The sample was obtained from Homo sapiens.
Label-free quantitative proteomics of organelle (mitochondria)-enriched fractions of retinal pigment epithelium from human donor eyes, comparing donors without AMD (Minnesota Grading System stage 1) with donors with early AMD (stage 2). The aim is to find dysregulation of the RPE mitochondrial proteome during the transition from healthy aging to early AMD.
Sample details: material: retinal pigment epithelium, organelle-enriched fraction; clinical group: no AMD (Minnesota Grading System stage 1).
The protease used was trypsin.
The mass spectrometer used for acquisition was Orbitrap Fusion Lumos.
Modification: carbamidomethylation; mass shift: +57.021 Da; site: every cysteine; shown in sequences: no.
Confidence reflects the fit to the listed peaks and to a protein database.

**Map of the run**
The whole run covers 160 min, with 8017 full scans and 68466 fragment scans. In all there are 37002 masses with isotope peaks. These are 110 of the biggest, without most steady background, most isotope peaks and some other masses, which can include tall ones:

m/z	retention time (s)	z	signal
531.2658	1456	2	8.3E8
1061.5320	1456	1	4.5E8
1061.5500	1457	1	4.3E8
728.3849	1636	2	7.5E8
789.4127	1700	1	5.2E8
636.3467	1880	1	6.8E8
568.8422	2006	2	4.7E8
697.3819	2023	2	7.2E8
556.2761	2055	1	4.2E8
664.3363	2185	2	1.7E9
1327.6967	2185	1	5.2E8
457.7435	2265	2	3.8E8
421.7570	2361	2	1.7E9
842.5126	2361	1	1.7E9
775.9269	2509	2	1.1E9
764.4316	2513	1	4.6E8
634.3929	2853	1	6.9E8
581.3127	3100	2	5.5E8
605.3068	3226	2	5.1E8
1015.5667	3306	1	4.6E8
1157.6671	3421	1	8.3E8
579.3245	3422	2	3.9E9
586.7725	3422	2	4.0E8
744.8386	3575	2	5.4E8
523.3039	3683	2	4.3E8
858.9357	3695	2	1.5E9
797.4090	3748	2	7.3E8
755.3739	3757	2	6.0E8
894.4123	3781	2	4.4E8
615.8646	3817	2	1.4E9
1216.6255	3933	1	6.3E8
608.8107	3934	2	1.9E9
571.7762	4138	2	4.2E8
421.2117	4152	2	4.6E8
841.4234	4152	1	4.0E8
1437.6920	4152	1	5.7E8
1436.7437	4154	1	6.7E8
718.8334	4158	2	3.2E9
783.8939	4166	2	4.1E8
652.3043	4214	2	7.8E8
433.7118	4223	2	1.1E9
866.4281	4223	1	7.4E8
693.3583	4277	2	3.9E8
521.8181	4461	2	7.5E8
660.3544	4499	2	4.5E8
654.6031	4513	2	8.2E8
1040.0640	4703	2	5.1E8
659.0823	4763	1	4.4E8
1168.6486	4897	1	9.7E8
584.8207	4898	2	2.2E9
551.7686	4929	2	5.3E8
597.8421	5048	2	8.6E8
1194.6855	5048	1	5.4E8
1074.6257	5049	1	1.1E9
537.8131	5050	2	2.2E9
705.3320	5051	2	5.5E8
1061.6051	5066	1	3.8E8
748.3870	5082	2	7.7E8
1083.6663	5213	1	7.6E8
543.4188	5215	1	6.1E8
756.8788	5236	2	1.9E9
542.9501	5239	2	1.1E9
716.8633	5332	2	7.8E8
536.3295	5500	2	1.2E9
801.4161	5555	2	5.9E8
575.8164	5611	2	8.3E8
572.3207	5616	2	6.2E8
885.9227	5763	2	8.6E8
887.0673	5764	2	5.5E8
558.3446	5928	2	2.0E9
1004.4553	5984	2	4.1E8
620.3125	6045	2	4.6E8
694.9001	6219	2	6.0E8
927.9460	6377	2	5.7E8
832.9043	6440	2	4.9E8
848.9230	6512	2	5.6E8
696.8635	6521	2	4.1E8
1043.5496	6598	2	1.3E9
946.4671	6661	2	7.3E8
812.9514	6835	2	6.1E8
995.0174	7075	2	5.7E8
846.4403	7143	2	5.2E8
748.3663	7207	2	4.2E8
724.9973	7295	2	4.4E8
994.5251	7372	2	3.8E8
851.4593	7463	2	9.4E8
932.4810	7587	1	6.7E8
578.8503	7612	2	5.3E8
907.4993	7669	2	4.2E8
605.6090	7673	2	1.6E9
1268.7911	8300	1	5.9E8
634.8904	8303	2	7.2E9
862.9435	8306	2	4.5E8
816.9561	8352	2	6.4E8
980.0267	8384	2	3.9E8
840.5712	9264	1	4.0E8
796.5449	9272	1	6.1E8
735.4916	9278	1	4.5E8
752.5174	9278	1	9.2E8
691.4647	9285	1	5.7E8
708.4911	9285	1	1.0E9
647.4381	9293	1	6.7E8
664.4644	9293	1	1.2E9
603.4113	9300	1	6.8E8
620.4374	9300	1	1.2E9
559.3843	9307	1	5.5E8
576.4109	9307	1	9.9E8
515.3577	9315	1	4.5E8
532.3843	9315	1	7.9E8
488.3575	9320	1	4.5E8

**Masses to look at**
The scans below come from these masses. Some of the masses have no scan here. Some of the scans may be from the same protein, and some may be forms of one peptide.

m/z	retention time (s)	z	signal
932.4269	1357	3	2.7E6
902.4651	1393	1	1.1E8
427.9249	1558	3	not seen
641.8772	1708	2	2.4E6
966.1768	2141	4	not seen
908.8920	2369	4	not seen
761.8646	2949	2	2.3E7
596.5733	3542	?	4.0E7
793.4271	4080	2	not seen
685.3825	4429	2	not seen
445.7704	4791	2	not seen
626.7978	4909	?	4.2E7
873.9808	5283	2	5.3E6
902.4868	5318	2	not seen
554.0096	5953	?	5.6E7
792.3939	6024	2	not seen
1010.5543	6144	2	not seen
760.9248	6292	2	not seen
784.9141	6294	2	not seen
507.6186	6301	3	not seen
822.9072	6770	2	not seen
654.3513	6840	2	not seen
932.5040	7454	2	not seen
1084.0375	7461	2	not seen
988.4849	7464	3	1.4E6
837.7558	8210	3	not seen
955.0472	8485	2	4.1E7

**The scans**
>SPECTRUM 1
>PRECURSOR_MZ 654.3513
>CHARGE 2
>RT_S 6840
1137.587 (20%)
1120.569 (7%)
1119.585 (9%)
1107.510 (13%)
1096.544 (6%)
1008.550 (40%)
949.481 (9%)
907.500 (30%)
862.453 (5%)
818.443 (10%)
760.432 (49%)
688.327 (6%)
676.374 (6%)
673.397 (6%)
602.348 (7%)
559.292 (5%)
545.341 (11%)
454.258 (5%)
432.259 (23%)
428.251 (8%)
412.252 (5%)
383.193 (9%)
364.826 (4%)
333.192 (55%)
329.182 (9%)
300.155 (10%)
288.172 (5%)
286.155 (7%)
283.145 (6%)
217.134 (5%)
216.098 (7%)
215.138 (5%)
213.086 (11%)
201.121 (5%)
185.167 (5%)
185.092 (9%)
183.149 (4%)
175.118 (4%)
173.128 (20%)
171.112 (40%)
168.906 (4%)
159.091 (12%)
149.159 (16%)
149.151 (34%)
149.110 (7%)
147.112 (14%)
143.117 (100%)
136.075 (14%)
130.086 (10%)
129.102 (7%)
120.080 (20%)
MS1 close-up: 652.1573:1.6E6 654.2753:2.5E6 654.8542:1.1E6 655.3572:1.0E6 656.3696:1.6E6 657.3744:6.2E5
Leading candidate: GLETFSQLVWK 99%
Fragment matches: 120.080 = F immonium, 129.102 = y1-H2O, 130.086 = y1-NH3, 143.117 = a2, 147.112 = y1, 159.091 = W immonium, 171.112 = b2, 216.098 = int(SQ), 286.155 = int(VW), 300.155 = b3, 329.182 = int(SQL), 333.192 = y2, 383.193 = b4-H2O, 428.251 = int(SQLV), 432.259 = y3, 454.258 = y7 2+, 545.341 = y4, 673.397 = y5, 760.432 = y6, 907.500 = y7, 1008.550 = y8, 1119.585 = y9-H2O, 1120.569 = y9-NH3, 1137.587 = y9

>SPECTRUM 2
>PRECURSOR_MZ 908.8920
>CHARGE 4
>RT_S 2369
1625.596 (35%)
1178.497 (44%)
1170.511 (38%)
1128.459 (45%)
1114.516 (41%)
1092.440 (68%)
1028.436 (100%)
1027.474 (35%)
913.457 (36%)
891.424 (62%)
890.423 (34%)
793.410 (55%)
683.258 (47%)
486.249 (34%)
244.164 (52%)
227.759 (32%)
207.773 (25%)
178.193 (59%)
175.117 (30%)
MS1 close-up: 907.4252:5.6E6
Leading candidate: KPGISDVTDYSDRGDSDMDEATYSSSQDHQTPK 60%; something unlisted 40%
Fragment matches: 244.164 = y2, 913.457 = b9, 1027.474 = y9, 1092.440 = b20 2+, 1114.516 = y10, 1178.497 = b22 2+

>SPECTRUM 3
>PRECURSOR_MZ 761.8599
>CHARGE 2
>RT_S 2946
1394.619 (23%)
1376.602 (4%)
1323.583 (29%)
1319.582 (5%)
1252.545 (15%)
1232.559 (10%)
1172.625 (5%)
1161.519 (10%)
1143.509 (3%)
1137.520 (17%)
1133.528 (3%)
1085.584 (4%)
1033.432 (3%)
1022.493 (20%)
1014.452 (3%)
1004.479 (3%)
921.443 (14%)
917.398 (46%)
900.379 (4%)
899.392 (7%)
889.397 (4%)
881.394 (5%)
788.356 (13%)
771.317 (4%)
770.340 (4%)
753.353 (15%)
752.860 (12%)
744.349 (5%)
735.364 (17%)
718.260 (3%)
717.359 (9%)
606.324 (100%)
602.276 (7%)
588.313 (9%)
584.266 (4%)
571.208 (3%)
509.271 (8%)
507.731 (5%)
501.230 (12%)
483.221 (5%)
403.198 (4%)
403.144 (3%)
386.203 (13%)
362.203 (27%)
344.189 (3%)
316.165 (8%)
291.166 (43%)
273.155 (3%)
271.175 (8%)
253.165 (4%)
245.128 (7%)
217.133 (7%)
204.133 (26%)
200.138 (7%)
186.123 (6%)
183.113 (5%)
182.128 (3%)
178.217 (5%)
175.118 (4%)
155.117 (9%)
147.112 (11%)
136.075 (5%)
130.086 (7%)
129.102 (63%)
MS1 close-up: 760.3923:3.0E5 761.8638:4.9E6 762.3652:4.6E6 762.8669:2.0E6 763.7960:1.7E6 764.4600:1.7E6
Leading candidate: KAADDTWEPFASGK 99%
Fragment matches: 129.102 = y1-H2O, 130.086 = y1-NH3, 147.112 = y1, 182.128 = b2-H2O, 183.113 = b2-NH3, 186.123 = y2-H2O, 200.138 = b2, 204.133 = y2, 217.133 = int(PF-CO), 245.128 = int(PF), 253.165 = b3-H2O, 271.175 = b3, 273.155 = y3-H2O, 291.166 = y3, 316.165 = int(PFA), 344.189 = y4-H2O, 362.203 = y4, 386.203 = b4, 403.144 = int(ADDT), 403.198 = int(PFAS), 483.221 = b5-H2O, 501.230 = b5, 507.731 = b9 2+, 509.271 = y5, 584.266 = b6-H2O, 588.313 = y6-H2O, 602.276 = b6, 606.324 = y6, 717.359 = y7-H2O, 735.364 = y7, 752.860 = precursor-H2O 2+, 753.353 = precursor-NH3 2+, 770.340 = b7-H2O, 788.356 = b7, 889.397 = a8, 899.392 = b8-H2O, 900.379 = b8-NH3, 917.398 = b8, 921.443 = y8, 1004.479 = y9-H2O, 1014.452 = b9, 1022.493 = y9, 1133.528 = a10, 1137.520 = y10, 1143.509 = b10-H2O, 1161.519 = b10, 1232.559 = b11, 1252.545 = y11, 1319.582 = b12, 1323.583 = y12, 1376.602 = b13, 1394.619 = y13

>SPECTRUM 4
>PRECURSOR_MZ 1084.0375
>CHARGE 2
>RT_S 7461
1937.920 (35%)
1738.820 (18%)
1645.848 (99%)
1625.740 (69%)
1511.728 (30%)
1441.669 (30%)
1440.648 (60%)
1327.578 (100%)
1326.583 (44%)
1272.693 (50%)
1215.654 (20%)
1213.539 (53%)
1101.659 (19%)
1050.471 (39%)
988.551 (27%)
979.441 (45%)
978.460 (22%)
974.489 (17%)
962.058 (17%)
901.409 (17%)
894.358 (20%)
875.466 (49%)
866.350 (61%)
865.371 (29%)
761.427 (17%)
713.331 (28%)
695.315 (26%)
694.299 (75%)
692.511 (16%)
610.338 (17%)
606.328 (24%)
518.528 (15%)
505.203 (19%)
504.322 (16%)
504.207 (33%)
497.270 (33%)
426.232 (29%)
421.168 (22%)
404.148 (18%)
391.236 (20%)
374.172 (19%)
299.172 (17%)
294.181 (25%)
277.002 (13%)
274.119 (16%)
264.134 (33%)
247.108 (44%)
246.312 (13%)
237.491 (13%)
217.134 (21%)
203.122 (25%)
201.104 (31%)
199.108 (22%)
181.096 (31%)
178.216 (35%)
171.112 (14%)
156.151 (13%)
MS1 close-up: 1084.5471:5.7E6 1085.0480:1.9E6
Leading candidate: QYETPFEGNLINQEIMLK 99%
Fragment matches: 264.134 = a2, 274.119 = b2-H2O, 374.172 = int(PFE), 391.236 = y3, 404.148 = b3-NH3, 421.168 = b3, 504.207 = b4-H2O, 504.322 = y4, 505.203 = b4-NH3, 761.427 = y6, 875.466 = y7, 988.551 = y8, 1215.654 = y10, 1272.693 = y11, 1645.848 = y14

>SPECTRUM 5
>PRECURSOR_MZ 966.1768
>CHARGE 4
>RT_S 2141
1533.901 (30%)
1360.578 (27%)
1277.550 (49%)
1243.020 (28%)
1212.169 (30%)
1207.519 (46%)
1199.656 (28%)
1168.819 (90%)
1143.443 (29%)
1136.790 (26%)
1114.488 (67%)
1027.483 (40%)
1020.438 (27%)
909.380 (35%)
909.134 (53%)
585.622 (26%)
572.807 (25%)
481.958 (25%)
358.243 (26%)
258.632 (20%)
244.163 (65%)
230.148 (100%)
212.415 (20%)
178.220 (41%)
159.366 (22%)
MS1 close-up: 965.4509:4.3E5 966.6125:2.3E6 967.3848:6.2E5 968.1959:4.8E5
Leading candidate: TKKPGISDVTDYSDRGDSDMDEATYSSSQDHQTPK 60%; something unlisted 40%
Fragment matches: 230.148 = b2, 244.163 = y2, 358.243 = b3, 1027.483 = y9, 1114.488 = y10, 1168.819 = y32 3+, 1277.550 = y11, 1360.578 = y24 2+

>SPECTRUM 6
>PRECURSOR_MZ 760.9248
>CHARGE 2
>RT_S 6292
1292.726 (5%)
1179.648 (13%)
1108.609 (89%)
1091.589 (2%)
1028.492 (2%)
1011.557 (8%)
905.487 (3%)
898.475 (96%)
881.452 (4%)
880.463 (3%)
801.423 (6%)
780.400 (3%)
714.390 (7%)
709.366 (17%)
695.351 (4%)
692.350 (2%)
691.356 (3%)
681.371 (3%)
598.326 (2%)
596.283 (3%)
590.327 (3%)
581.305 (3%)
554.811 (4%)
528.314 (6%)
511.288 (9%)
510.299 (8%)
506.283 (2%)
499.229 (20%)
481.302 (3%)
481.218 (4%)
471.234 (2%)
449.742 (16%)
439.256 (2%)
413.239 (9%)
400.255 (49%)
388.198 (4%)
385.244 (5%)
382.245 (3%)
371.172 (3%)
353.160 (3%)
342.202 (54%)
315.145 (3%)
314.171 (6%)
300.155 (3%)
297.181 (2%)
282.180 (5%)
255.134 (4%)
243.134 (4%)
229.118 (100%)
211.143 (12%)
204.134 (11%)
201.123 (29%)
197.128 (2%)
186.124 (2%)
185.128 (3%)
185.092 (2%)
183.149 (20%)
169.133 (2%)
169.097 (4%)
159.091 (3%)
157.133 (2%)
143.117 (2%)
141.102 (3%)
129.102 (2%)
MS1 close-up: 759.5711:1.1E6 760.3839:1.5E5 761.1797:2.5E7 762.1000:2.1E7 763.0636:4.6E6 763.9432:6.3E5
Leading candidate: VELAPLPSWQPVGK 99%
Fragment matches: 129.102 = y1-H2O, 141.102 = int(AP-CO), 157.133 = int(LA-CO), 159.091 = W immonium, 169.097 = int(AP), 169.133 = int(PV-CO), 183.149 = int(PL-CO), 185.092 = int(PS), 185.128 = int(LA), 186.124 = y2-H2O, 197.128 = int(PV), 201.123 = a2, 204.134 = y2, 211.143 = int(PL), 229.118 = b2, 243.134 = int(EL), 282.180 = int(LAP), 314.171 = int(ELA), 315.145 = int(WQ), 342.202 = b3, 353.160 = int(PSW-H2O), 371.172 = int(PSW), 382.245 = y4-H2O, 385.244 = a4, 400.255 = y4, 413.239 = b4, 449.742 = y8 2+, 499.229 = int(PSWQ), 506.283 = y9 2+, 511.288 = y5-NH3, 528.314 = y5, 554.811 = y10 2+, 581.305 = int(PLPSW), 590.327 = y11 2+, 596.283 = int(PSWQP), 695.351 = int(PSWQPV), 709.366 = int(PLPSWQ), 714.390 = y6, 801.423 = y7, 880.463 = y8-H2O, 881.452 = y8-NH3, 898.475 = y8, 1011.557 = y9, 1091.589 = y10-NH3, 1108.609 = y10, 1179.648 = y11, 1292.726 = y12

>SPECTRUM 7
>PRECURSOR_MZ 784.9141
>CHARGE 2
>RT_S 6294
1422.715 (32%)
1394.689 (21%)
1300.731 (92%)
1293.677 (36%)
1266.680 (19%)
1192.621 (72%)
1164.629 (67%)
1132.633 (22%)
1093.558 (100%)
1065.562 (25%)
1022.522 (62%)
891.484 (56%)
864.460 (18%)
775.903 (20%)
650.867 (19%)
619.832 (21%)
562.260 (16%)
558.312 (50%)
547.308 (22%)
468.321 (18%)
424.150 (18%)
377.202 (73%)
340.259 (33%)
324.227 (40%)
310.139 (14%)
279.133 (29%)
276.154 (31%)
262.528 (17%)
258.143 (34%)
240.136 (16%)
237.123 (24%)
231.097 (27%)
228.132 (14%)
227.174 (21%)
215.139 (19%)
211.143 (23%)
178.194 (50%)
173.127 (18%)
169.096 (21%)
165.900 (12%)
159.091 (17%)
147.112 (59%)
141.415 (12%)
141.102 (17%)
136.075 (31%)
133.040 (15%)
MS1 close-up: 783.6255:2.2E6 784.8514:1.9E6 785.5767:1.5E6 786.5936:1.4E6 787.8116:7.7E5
Leading candidate: (-17.03)-QQWRPVLMAVTEK 99%
Fragment matches: 147.112 = y1, 159.091 = W immonium, 231.097 = int(TE), 258.143 = y2-H2O, 276.154 = y2, 377.202 = y3, 547.308 = y5, 775.903 = precursor-H2O 2+, 891.484 = b7, 1022.522 = b8, 1065.562 = a9, 1093.558 = b9, 1164.629 = a10, 1192.621 = b10, 1293.677 = b11, 1422.715 = b12

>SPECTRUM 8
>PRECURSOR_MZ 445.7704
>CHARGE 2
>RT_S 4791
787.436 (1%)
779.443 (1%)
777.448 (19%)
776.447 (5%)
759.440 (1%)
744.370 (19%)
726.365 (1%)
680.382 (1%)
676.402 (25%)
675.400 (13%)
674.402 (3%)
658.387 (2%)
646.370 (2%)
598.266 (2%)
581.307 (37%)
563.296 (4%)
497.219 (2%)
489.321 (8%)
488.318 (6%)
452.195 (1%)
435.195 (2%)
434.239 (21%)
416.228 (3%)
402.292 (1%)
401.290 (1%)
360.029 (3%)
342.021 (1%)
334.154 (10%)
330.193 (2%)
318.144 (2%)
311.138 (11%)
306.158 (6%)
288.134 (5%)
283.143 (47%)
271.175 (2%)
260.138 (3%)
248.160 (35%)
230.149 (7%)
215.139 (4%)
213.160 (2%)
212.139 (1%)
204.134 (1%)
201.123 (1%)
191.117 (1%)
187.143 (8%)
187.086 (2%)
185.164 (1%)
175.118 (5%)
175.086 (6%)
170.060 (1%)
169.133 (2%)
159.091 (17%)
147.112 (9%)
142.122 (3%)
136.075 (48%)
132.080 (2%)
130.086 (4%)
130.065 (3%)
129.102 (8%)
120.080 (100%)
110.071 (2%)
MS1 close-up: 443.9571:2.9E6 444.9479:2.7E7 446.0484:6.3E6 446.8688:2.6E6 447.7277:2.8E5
Leading candidate: none found

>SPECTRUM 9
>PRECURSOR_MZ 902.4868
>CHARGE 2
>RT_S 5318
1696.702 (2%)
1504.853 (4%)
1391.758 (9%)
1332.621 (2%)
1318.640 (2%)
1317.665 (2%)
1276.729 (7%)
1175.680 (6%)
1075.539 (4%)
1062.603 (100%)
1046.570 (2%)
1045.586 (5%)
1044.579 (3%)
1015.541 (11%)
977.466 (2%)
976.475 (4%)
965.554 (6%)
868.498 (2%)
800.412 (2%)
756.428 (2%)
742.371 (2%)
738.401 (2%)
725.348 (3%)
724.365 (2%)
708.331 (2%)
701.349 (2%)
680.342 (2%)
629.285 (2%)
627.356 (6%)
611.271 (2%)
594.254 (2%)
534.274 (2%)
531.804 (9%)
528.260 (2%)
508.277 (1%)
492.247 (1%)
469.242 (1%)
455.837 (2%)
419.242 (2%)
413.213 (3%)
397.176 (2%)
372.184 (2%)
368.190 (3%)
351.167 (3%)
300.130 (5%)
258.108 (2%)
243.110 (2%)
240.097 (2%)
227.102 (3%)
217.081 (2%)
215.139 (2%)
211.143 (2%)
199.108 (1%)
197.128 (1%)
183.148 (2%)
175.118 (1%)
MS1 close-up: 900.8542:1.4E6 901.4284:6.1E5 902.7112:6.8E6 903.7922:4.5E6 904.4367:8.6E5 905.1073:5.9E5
Leading candidate: GNQLDTLPPLQGPGQLR 99%
Fragment matches: 175.118 = y1, 183.148 = int(LP-CO), 197.128 = int(TL-H2O), 211.143 = int(LP), 215.139 = int(TL), 217.081 = int(DT), 243.110 = int(NQ), 300.130 = b3, 413.213 = b4, 531.804 = y10 2+, 611.271 = b6-H2O, 627.356 = y6, 629.285 = b6, 724.365 = b7-H2O, 725.348 = b7-NH3, 742.371 = b7, 868.498 = y8, 965.554 = y9, 1045.586 = y10-NH3, 1062.603 = y10, 1175.680 = y11, 1276.729 = y12, 1391.758 = y13, 1504.853 = y14

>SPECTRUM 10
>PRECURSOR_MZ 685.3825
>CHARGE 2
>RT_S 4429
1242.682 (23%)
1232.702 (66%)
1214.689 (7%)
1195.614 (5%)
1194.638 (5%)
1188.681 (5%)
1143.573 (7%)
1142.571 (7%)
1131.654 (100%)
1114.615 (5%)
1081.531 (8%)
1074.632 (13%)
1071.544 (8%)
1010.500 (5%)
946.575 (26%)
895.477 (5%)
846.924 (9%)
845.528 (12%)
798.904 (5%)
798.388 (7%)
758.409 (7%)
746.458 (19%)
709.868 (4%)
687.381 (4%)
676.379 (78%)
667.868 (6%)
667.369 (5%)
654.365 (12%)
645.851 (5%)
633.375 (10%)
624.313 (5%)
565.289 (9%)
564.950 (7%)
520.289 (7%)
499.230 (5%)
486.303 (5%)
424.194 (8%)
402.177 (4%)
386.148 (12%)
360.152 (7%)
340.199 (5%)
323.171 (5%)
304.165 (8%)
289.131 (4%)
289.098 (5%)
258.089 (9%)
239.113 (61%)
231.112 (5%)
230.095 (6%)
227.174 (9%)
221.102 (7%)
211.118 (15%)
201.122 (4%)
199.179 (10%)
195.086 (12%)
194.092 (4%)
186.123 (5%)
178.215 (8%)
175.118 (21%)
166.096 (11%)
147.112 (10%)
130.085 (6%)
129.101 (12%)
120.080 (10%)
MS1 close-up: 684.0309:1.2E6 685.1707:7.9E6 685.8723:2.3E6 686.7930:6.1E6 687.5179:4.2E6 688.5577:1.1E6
Leading candidate: HTGQTVLLTLMR 99%
Fragment matches: 175.118 = y1, 199.179 = int(LL-CO), 201.122 = int(TV), 211.118 = a2, 221.102 = b2-H2O, 227.174 = int(LL), 239.113 = b2, 289.131 = y2-NH3, 424.194 = b4, 520.289 = y4, 624.313 = b6, 633.375 = y5, 676.379 = precursor-H2O 2+, 746.458 = y6, 845.528 = y7, 946.575 = y8, 1074.632 = y9, 1131.654 = y10, 1214.689 = y11-H2O, 1232.702 = y11

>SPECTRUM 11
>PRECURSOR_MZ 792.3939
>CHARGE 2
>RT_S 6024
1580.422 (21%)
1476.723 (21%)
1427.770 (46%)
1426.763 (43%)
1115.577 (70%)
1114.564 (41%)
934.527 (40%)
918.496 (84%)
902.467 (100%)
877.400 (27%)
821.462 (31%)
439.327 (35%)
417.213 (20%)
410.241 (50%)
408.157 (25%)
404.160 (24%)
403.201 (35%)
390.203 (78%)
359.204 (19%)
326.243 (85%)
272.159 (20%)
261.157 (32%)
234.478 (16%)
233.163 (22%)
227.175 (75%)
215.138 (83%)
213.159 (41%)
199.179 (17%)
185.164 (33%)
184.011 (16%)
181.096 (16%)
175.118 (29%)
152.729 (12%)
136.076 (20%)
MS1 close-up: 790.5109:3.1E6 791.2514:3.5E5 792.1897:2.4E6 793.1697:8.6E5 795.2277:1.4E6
Leading candidate: none found

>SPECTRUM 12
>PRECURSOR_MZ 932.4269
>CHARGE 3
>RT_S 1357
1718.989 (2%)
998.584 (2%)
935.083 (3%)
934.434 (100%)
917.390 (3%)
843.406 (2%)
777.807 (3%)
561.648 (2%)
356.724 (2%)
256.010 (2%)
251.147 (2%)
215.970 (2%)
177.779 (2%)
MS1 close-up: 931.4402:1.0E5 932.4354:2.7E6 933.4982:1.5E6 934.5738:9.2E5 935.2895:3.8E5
Leading candidate: SASAPAAEGEGTPTQPASEKEPEM(+15.99)PGPR 60%; something unlisted 40%
Fragment matches: 934.434 = b20 2+

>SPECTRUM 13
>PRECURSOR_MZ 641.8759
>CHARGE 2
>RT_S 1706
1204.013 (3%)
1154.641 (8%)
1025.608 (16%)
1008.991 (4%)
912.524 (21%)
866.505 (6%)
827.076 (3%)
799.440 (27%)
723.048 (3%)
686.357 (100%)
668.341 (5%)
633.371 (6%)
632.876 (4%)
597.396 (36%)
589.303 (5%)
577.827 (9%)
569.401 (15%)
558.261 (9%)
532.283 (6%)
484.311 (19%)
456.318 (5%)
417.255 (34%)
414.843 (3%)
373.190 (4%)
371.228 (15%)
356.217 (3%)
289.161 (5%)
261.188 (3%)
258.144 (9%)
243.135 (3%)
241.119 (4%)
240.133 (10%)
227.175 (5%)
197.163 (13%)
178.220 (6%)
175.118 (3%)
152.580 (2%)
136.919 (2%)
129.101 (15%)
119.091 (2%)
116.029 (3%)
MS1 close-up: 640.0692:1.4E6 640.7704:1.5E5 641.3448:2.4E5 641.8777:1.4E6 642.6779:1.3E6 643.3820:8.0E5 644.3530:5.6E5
Leading candidate: KELLLPGN(+0.98)NRK 99%
Fragment matches: 129.101 = y1-H2O, 227.175 = int(LL), 240.133 = b2-H2O, 241.119 = b2-NH3, 243.135 = int(EL), 258.144 = b2, 356.217 = int(ELL), 371.228 = b3, 417.255 = y3, 456.318 = a4, 484.311 = b4, 532.283 = y4, 569.401 = a5, 577.827 = y10 2+, 589.303 = y5, 597.396 = b5, 632.876 = precursor-H2O 2+, 686.357 = y6, 799.440 = y7, 912.524 = y8, 1025.608 = y9, 1154.641 = y10

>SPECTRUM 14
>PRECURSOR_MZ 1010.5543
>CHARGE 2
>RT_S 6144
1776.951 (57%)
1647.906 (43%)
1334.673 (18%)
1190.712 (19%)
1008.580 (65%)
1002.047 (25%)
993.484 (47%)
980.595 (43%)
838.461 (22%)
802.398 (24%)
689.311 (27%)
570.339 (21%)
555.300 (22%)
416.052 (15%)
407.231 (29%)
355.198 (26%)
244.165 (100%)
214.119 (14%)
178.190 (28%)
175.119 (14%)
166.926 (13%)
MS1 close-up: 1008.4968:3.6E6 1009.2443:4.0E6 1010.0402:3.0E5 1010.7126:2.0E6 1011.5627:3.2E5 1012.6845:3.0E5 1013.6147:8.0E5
Leading candidate: RVNSLPEVLPILNSDEPK 90%
Fragment matches: 214.119 = int(VN), 244.165 = y2, 355.198 = y3-H2O, 570.339 = b5, 689.311 = y6, 802.398 = y7, 980.595 = a9, 1002.047 = precursor-NH3 2+, 1008.580 = b9, 1647.906 = b15, 1776.951 = b16

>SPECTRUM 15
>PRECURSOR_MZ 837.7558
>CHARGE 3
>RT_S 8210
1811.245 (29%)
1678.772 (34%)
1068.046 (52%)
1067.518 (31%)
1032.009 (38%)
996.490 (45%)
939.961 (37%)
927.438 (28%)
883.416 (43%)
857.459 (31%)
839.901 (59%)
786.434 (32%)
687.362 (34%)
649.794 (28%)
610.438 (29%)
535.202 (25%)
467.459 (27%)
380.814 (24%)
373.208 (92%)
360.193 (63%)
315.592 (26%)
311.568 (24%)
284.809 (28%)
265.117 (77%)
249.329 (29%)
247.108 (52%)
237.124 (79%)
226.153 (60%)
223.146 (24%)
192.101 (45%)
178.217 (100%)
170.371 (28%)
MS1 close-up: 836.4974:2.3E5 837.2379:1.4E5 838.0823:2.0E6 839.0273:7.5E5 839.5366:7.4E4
Leading candidate: no peptide assigned

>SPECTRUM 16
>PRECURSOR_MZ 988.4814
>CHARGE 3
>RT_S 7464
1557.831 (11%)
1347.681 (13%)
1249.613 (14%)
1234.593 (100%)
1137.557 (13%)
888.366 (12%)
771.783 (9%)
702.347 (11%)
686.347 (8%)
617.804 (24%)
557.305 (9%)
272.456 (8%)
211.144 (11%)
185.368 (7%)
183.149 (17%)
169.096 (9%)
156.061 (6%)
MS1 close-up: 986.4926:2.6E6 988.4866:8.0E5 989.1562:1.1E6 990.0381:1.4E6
Leading candidate: SSTPAIFASDPATCPIIPGCETTIEISK 60%; something unlisted 40%
Fragment matches: 169.096 = int(PA), 183.149 = int(PI-CO), 211.144 = int(PI), 617.804 = y11 2+, 686.347 = b7-H2O, 1137.557 = y10, 1234.593 = y11, 1347.681 = y12, 1557.831 = y14

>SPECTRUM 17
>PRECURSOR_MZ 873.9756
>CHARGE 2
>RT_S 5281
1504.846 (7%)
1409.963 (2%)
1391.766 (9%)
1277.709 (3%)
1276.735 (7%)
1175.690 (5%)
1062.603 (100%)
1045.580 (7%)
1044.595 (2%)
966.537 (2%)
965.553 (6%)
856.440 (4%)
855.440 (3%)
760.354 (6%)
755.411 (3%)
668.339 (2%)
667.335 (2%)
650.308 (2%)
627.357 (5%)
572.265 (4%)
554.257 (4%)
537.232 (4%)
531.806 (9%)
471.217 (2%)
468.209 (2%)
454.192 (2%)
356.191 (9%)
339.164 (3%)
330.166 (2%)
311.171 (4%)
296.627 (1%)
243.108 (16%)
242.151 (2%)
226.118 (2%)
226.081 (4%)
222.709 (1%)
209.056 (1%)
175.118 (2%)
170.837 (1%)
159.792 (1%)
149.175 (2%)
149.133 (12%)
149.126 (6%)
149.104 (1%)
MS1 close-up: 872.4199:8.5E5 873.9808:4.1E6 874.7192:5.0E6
Against scan 9, the neutral mass is about 57.02 Da lighter. Recurring here: scan 9's y6, y9, y10, y10 2+, y11, y12, y13 and y14. Shifted by that mass: scan 9's b3 to 243.108 (b2 here), b4 to 356.191 (b3 here), b6 to 572.265 (b5 here).
Leading candidate: NQLDTLPPLQGPGQLR 99%
Fragment matches: 175.118 = y1, 226.081 = b2-NH3, 242.151 = int(QL), 243.108 = b2, 330.166 = int(LDT), 339.164 = b3-NH3, 356.191 = b3, 454.192 = b4-NH3, 471.217 = b4, 531.806 = y10 2+, 554.257 = b5-H2O, 572.265 = b5, 627.357 = y6, 667.335 = b6-H2O, 755.411 = y7, 965.553 = y9, 1045.580 = y10-NH3, 1062.603 = y10, 1175.690 = y11, 1276.735 = y12, 1391.766 = y13, 1504.846 = y14

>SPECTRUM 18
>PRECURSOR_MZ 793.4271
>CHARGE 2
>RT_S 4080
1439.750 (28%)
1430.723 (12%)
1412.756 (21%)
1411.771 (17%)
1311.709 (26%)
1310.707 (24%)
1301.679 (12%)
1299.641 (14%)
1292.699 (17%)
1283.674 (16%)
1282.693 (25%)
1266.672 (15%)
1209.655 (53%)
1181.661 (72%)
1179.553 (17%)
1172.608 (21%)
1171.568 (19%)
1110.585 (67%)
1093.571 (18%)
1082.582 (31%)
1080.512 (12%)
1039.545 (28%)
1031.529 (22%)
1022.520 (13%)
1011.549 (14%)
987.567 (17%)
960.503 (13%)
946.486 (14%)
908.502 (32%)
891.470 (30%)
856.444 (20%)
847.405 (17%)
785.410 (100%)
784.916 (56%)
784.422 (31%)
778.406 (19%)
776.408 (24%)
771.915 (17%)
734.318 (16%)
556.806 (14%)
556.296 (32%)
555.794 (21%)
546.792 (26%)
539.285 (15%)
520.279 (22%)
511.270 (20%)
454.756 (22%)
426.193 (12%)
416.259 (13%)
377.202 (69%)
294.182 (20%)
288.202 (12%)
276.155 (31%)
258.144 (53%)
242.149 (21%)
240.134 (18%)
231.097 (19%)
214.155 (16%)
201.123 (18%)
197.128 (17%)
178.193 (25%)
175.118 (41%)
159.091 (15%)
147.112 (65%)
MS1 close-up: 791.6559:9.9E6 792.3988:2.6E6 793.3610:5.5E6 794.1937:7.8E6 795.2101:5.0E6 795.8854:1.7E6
Relative to scan 7, the neutral mass is about 17.03 Da heavier. The peaks in common include that scan's y1, y2 and y3. Moved by the same mass: scan 7's b7 to 908.502, b8 to 1039.545, b9 to 1110.585, b10 to 1209.655, b11 to 1310.707.
Leading candidate: QQWRPVLMAVTEK 99%
Fragment matches: 147.112 = y1, 159.091 = W immonium, 197.128 = int(PV), 201.123 = int(VT), 231.097 = int(TE), 258.144 = y2-H2O, 276.155 = y2, 377.202 = y3, 454.756 = b7 2+, 511.270 = b8-H2O 2+, 520.279 = b8 2+, 546.792 = b9-H2O 2+, 555.794 = b9 2+, 778.406 = b6-NH3, 784.422 = precursor-H2O 2+, 784.916 = precursor-NH3 2+, 891.470 = b7-NH3, 908.502 = b7, 987.567 = y9, 1011.549 = a8, 1022.520 = b8-NH3, 1039.545 = b8, 1093.571 = b9-NH3, 1110.585 = b9, 1181.661 = a10, 1209.655 = b10, 1292.699 = b11-H2O, 1310.707 = b11, 1311.709 = y11-H2O, 1439.750 = b12

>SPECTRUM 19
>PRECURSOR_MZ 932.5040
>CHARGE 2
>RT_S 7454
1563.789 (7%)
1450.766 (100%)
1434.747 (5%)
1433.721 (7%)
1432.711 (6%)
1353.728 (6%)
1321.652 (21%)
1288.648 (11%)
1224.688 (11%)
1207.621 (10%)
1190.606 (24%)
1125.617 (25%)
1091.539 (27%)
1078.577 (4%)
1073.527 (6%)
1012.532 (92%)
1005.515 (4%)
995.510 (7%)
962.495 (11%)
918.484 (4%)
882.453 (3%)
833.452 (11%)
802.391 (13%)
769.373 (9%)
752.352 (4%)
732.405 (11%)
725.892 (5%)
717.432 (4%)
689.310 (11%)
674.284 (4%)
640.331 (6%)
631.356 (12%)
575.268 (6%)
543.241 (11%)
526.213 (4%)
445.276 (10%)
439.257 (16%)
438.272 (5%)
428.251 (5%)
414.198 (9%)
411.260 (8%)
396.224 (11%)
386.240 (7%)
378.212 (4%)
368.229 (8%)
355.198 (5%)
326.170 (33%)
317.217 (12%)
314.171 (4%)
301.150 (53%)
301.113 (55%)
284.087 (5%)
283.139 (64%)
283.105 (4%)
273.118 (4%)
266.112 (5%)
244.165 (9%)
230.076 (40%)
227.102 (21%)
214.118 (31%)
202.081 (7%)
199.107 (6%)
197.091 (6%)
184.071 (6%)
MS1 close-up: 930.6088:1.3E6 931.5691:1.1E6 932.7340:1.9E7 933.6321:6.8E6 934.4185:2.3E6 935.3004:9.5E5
Against scan 14, the neutral mass is about 156.10 Da lighter. Recurring here: that scan's y2, y6 and y7.
Leading candidate: VNSLPEVLPILNSDEPK 99%
Fragment matches: 184.071 = int(NS-H2O), 197.091 = b2-NH3, 199.107 = int(PE-CO), 202.081 = int(NS), 214.118 = b2, 227.102 = int(PE), 244.165 = y2, 283.139 = b3-H2O, 301.150 = b3, 326.170 = int(PEV), 355.198 = y3-H2O, 396.224 = b4-H2O, 428.251 = int(ILNS), 438.272 = int(PILN), 439.257 = int(LPEV), 575.268 = y5, 640.331 = b6, 689.310 = y6, 725.892 = y13 2+, 802.391 = y7, 995.510 = y9-NH3, 1012.532 = y9, 1125.617 = y10, 1224.688 = y11, 1353.728 = y12, 1450.766 = y13
Probable co-eluting peptide: NDALEMVEETTWQGLK [z=2] - 230.076 = b2, 301.113 = b3, 317.217 = y3, 414.198 = b4, 445.276 = y4, 543.241 = b5, 631.356 = y5, 674.284 = b6, 732.405 = y6, 833.452 = y7, 962.495 = y8, 1091.539 = y9, 1190.606 = y10, 1321.652 = y11

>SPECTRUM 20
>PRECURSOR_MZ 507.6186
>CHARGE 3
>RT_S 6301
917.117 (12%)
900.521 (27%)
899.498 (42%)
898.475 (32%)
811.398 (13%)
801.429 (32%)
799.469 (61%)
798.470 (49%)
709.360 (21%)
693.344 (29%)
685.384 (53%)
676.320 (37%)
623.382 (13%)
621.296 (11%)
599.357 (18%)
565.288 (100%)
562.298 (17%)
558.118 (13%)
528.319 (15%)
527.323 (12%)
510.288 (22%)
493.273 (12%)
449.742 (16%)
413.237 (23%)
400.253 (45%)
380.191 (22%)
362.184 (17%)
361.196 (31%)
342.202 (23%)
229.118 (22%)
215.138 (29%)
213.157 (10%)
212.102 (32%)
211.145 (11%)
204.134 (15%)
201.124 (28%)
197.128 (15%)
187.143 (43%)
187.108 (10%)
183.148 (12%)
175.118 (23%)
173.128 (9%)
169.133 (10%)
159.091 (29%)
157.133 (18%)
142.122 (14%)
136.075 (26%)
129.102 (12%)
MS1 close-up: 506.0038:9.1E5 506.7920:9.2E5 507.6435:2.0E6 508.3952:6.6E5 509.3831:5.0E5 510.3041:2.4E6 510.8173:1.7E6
Same neutral mass as scan 6, at another charge and at about the same time. The peaks in common include scan 6's b3, b4, y2, y4, y5, y7, y8 and y8 2+.
Leading candidate: VELAPLPSWQPVGK 99%
Fragment matches: 129.102 = y1-H2O, 159.091 = W immonium, 187.108 = y2-NH3, 201.124 = a2, 204.134 = y2, 229.118 = b2, 342.202 = b3, 400.253 = y4, 413.237 = b4, 449.742 = y8 2+, 510.288 = b5, 528.319 = y5, 623.382 = b6, 709.360 = int(PLPSWQ), 801.429 = y7, 898.475 = y8

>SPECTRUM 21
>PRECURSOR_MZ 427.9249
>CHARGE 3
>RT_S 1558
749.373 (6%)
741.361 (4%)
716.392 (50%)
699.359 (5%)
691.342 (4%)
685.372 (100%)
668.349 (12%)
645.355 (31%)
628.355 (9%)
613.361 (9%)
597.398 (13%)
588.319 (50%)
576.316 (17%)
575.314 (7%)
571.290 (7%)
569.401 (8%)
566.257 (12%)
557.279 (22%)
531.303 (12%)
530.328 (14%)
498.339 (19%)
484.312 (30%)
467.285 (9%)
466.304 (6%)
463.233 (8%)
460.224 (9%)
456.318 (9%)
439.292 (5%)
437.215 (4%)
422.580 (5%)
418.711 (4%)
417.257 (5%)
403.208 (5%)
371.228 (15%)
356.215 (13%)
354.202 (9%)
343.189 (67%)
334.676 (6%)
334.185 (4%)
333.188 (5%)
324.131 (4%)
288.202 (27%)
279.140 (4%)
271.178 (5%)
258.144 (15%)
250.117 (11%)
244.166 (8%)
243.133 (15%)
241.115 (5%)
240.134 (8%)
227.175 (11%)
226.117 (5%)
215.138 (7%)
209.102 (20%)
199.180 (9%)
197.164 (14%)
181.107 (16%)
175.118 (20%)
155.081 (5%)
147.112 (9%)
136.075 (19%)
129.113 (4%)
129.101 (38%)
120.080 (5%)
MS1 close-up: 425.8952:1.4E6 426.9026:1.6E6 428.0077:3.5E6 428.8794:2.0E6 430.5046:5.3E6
Against scan 13, the neutral mass is about 0.98 Da lighter. Shared peaks include that scan's b2, b3, b4, b5 and y3. Shifted by that mass: that scan's y4 to 531.303, y5 to 588.319, y6 to 685.372.
Leading candidate: KELLLPGNNRK 99%
Fragment matches: 129.101 = y1-H2O, 129.113 = R immonium, 147.112 = y1, 155.081 = int(PG), 199.180 = int(LL-CO), 215.138 = int(EL-CO), 227.175 = int(LL), 240.134 = b2-H2O, 241.115 = b2-NH3, 243.133 = int(EL), 258.144 = b2, 334.676 = y6-NH3 2+, 343.189 = y6 2+, 354.202 = b3-NH3, 356.215 = int(ELL), 371.228 = b3, 417.257 = y3, 456.318 = a4, 466.304 = b4-H2O, 467.285 = b4-NH3, 484.312 = b4, 531.303 = y4, 569.401 = a5, 571.290 = y5-NH3, 588.319 = y5, 597.398 = b5, 668.349 = y6-NH3, 685.372 = y6

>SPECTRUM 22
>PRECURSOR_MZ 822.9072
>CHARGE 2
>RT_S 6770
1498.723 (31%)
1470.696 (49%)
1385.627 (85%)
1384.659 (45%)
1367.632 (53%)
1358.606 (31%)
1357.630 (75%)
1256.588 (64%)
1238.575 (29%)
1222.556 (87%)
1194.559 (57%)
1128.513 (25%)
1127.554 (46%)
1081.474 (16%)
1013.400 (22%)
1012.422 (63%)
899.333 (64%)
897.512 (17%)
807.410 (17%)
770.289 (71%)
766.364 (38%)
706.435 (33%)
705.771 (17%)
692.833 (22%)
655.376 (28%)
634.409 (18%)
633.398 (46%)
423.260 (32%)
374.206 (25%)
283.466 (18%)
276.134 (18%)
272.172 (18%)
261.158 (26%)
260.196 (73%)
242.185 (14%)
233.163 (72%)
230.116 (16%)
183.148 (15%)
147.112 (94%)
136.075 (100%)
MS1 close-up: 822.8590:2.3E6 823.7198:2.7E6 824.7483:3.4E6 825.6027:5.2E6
Leading candidate: LFQEDDEIPLYLK, carrying a sodium ion in place of a proton (+21.982 Da) at an undetermined site 90%
Fragment matches: 136.075 = Y immonium, 147.112 = y1, 233.163 = a2, 242.185 = y2-H2O, 260.196 = y2, 261.158 = b2, 276.134 = int(FQ), 374.206 = int(PLY), 423.260 = y3, 633.398 = y5, 692.833 = y11 2+, 766.364 = y12 2+, 770.289 = b6, 899.333 = b7, 1012.422 = b8, 1127.554 = y9, 1194.559 = a10, 1222.556 = b10, 1238.575 = y10-H2O, 1256.588 = y10, 1357.630 = a11, 1384.659 = y11, 1385.627 = b11, 1498.723 = b12

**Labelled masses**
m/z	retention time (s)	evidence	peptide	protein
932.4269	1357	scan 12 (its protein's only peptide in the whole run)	SASAPAAEGEGTPTQPASEKEPEM(+15.99)PGPR (uncertain)	DEK, if the peptide is right (rests on one peptide)
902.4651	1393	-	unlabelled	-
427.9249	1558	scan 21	KELLLPGNNRK	ICAM1
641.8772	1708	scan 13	KELLLPGN(+0.98)NRK	ICAM1
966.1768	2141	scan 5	TKKPGISDVTDYSDRGDSDMDEATYSSSQDHQTPK (uncertain)	PTPN13, if the peptide is right
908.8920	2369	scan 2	KPGISDVTDYSDRGDSDMDEATYSSSQDHQTPK (uncertain)	PTPN13, if the peptide is right
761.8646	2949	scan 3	KAADDTWEPFASGK	TTR
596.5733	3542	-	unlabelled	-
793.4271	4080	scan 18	QQWRPVLMAVTEK	SNTB2
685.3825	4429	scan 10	HTGQTVLLTLMR	MPDZ
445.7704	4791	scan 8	unlabelled	-
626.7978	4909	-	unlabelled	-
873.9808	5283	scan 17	NQLDTLPPLQGPGQLR	CHADL
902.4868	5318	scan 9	GNQLDTLPPLQGPGQLR	CHADL
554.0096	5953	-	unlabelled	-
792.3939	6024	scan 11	unlabelled	-
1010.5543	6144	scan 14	RVNSLPEVLPILNSDEPK	ITGA6
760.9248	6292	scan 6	VELAPLPSWQPVGK	ICAM1
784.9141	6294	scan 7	(-17.03)-QQWRPVLMAVTEK	SNTB2
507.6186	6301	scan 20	VELAPLPSWQPVGK	ICAM1
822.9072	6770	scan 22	LFQEDDEIPLYLK plus a sodium ion in place of a proton (+21.982 Da), site not determined	COX7A2
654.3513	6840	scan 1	GLETFSQLVWK	HEXA
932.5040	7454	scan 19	VNSLPEVLPILNSDEPK	ITGA6
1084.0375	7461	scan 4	QYETPFEGNLINQEIMLK	PTPN13
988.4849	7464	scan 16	SSTPAIFASDPATCPIIPGCETTIEISK (uncertain)	MPDZ, if the peptide is right
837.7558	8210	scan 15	unlabelled	-
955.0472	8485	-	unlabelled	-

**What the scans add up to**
- Scans 6, 13, 20 and 21: 2 peptides of Intercellular adhesion molecule 1 (ICAM1, P05362). These scans cover residues 67-77 and 116-129 of its 532 residues.
- Scans 9 and 17: 2 peptides of Chondroadherin-like protein (CHADL, Q6NUI6). These scans cover residues 287-303 of its 762 residues.
- Scans 14 and 19: 2 peptides of Integrin alpha-6 (ITGA6, P23229). These scans cover residues 635-652 of its 1130 residues.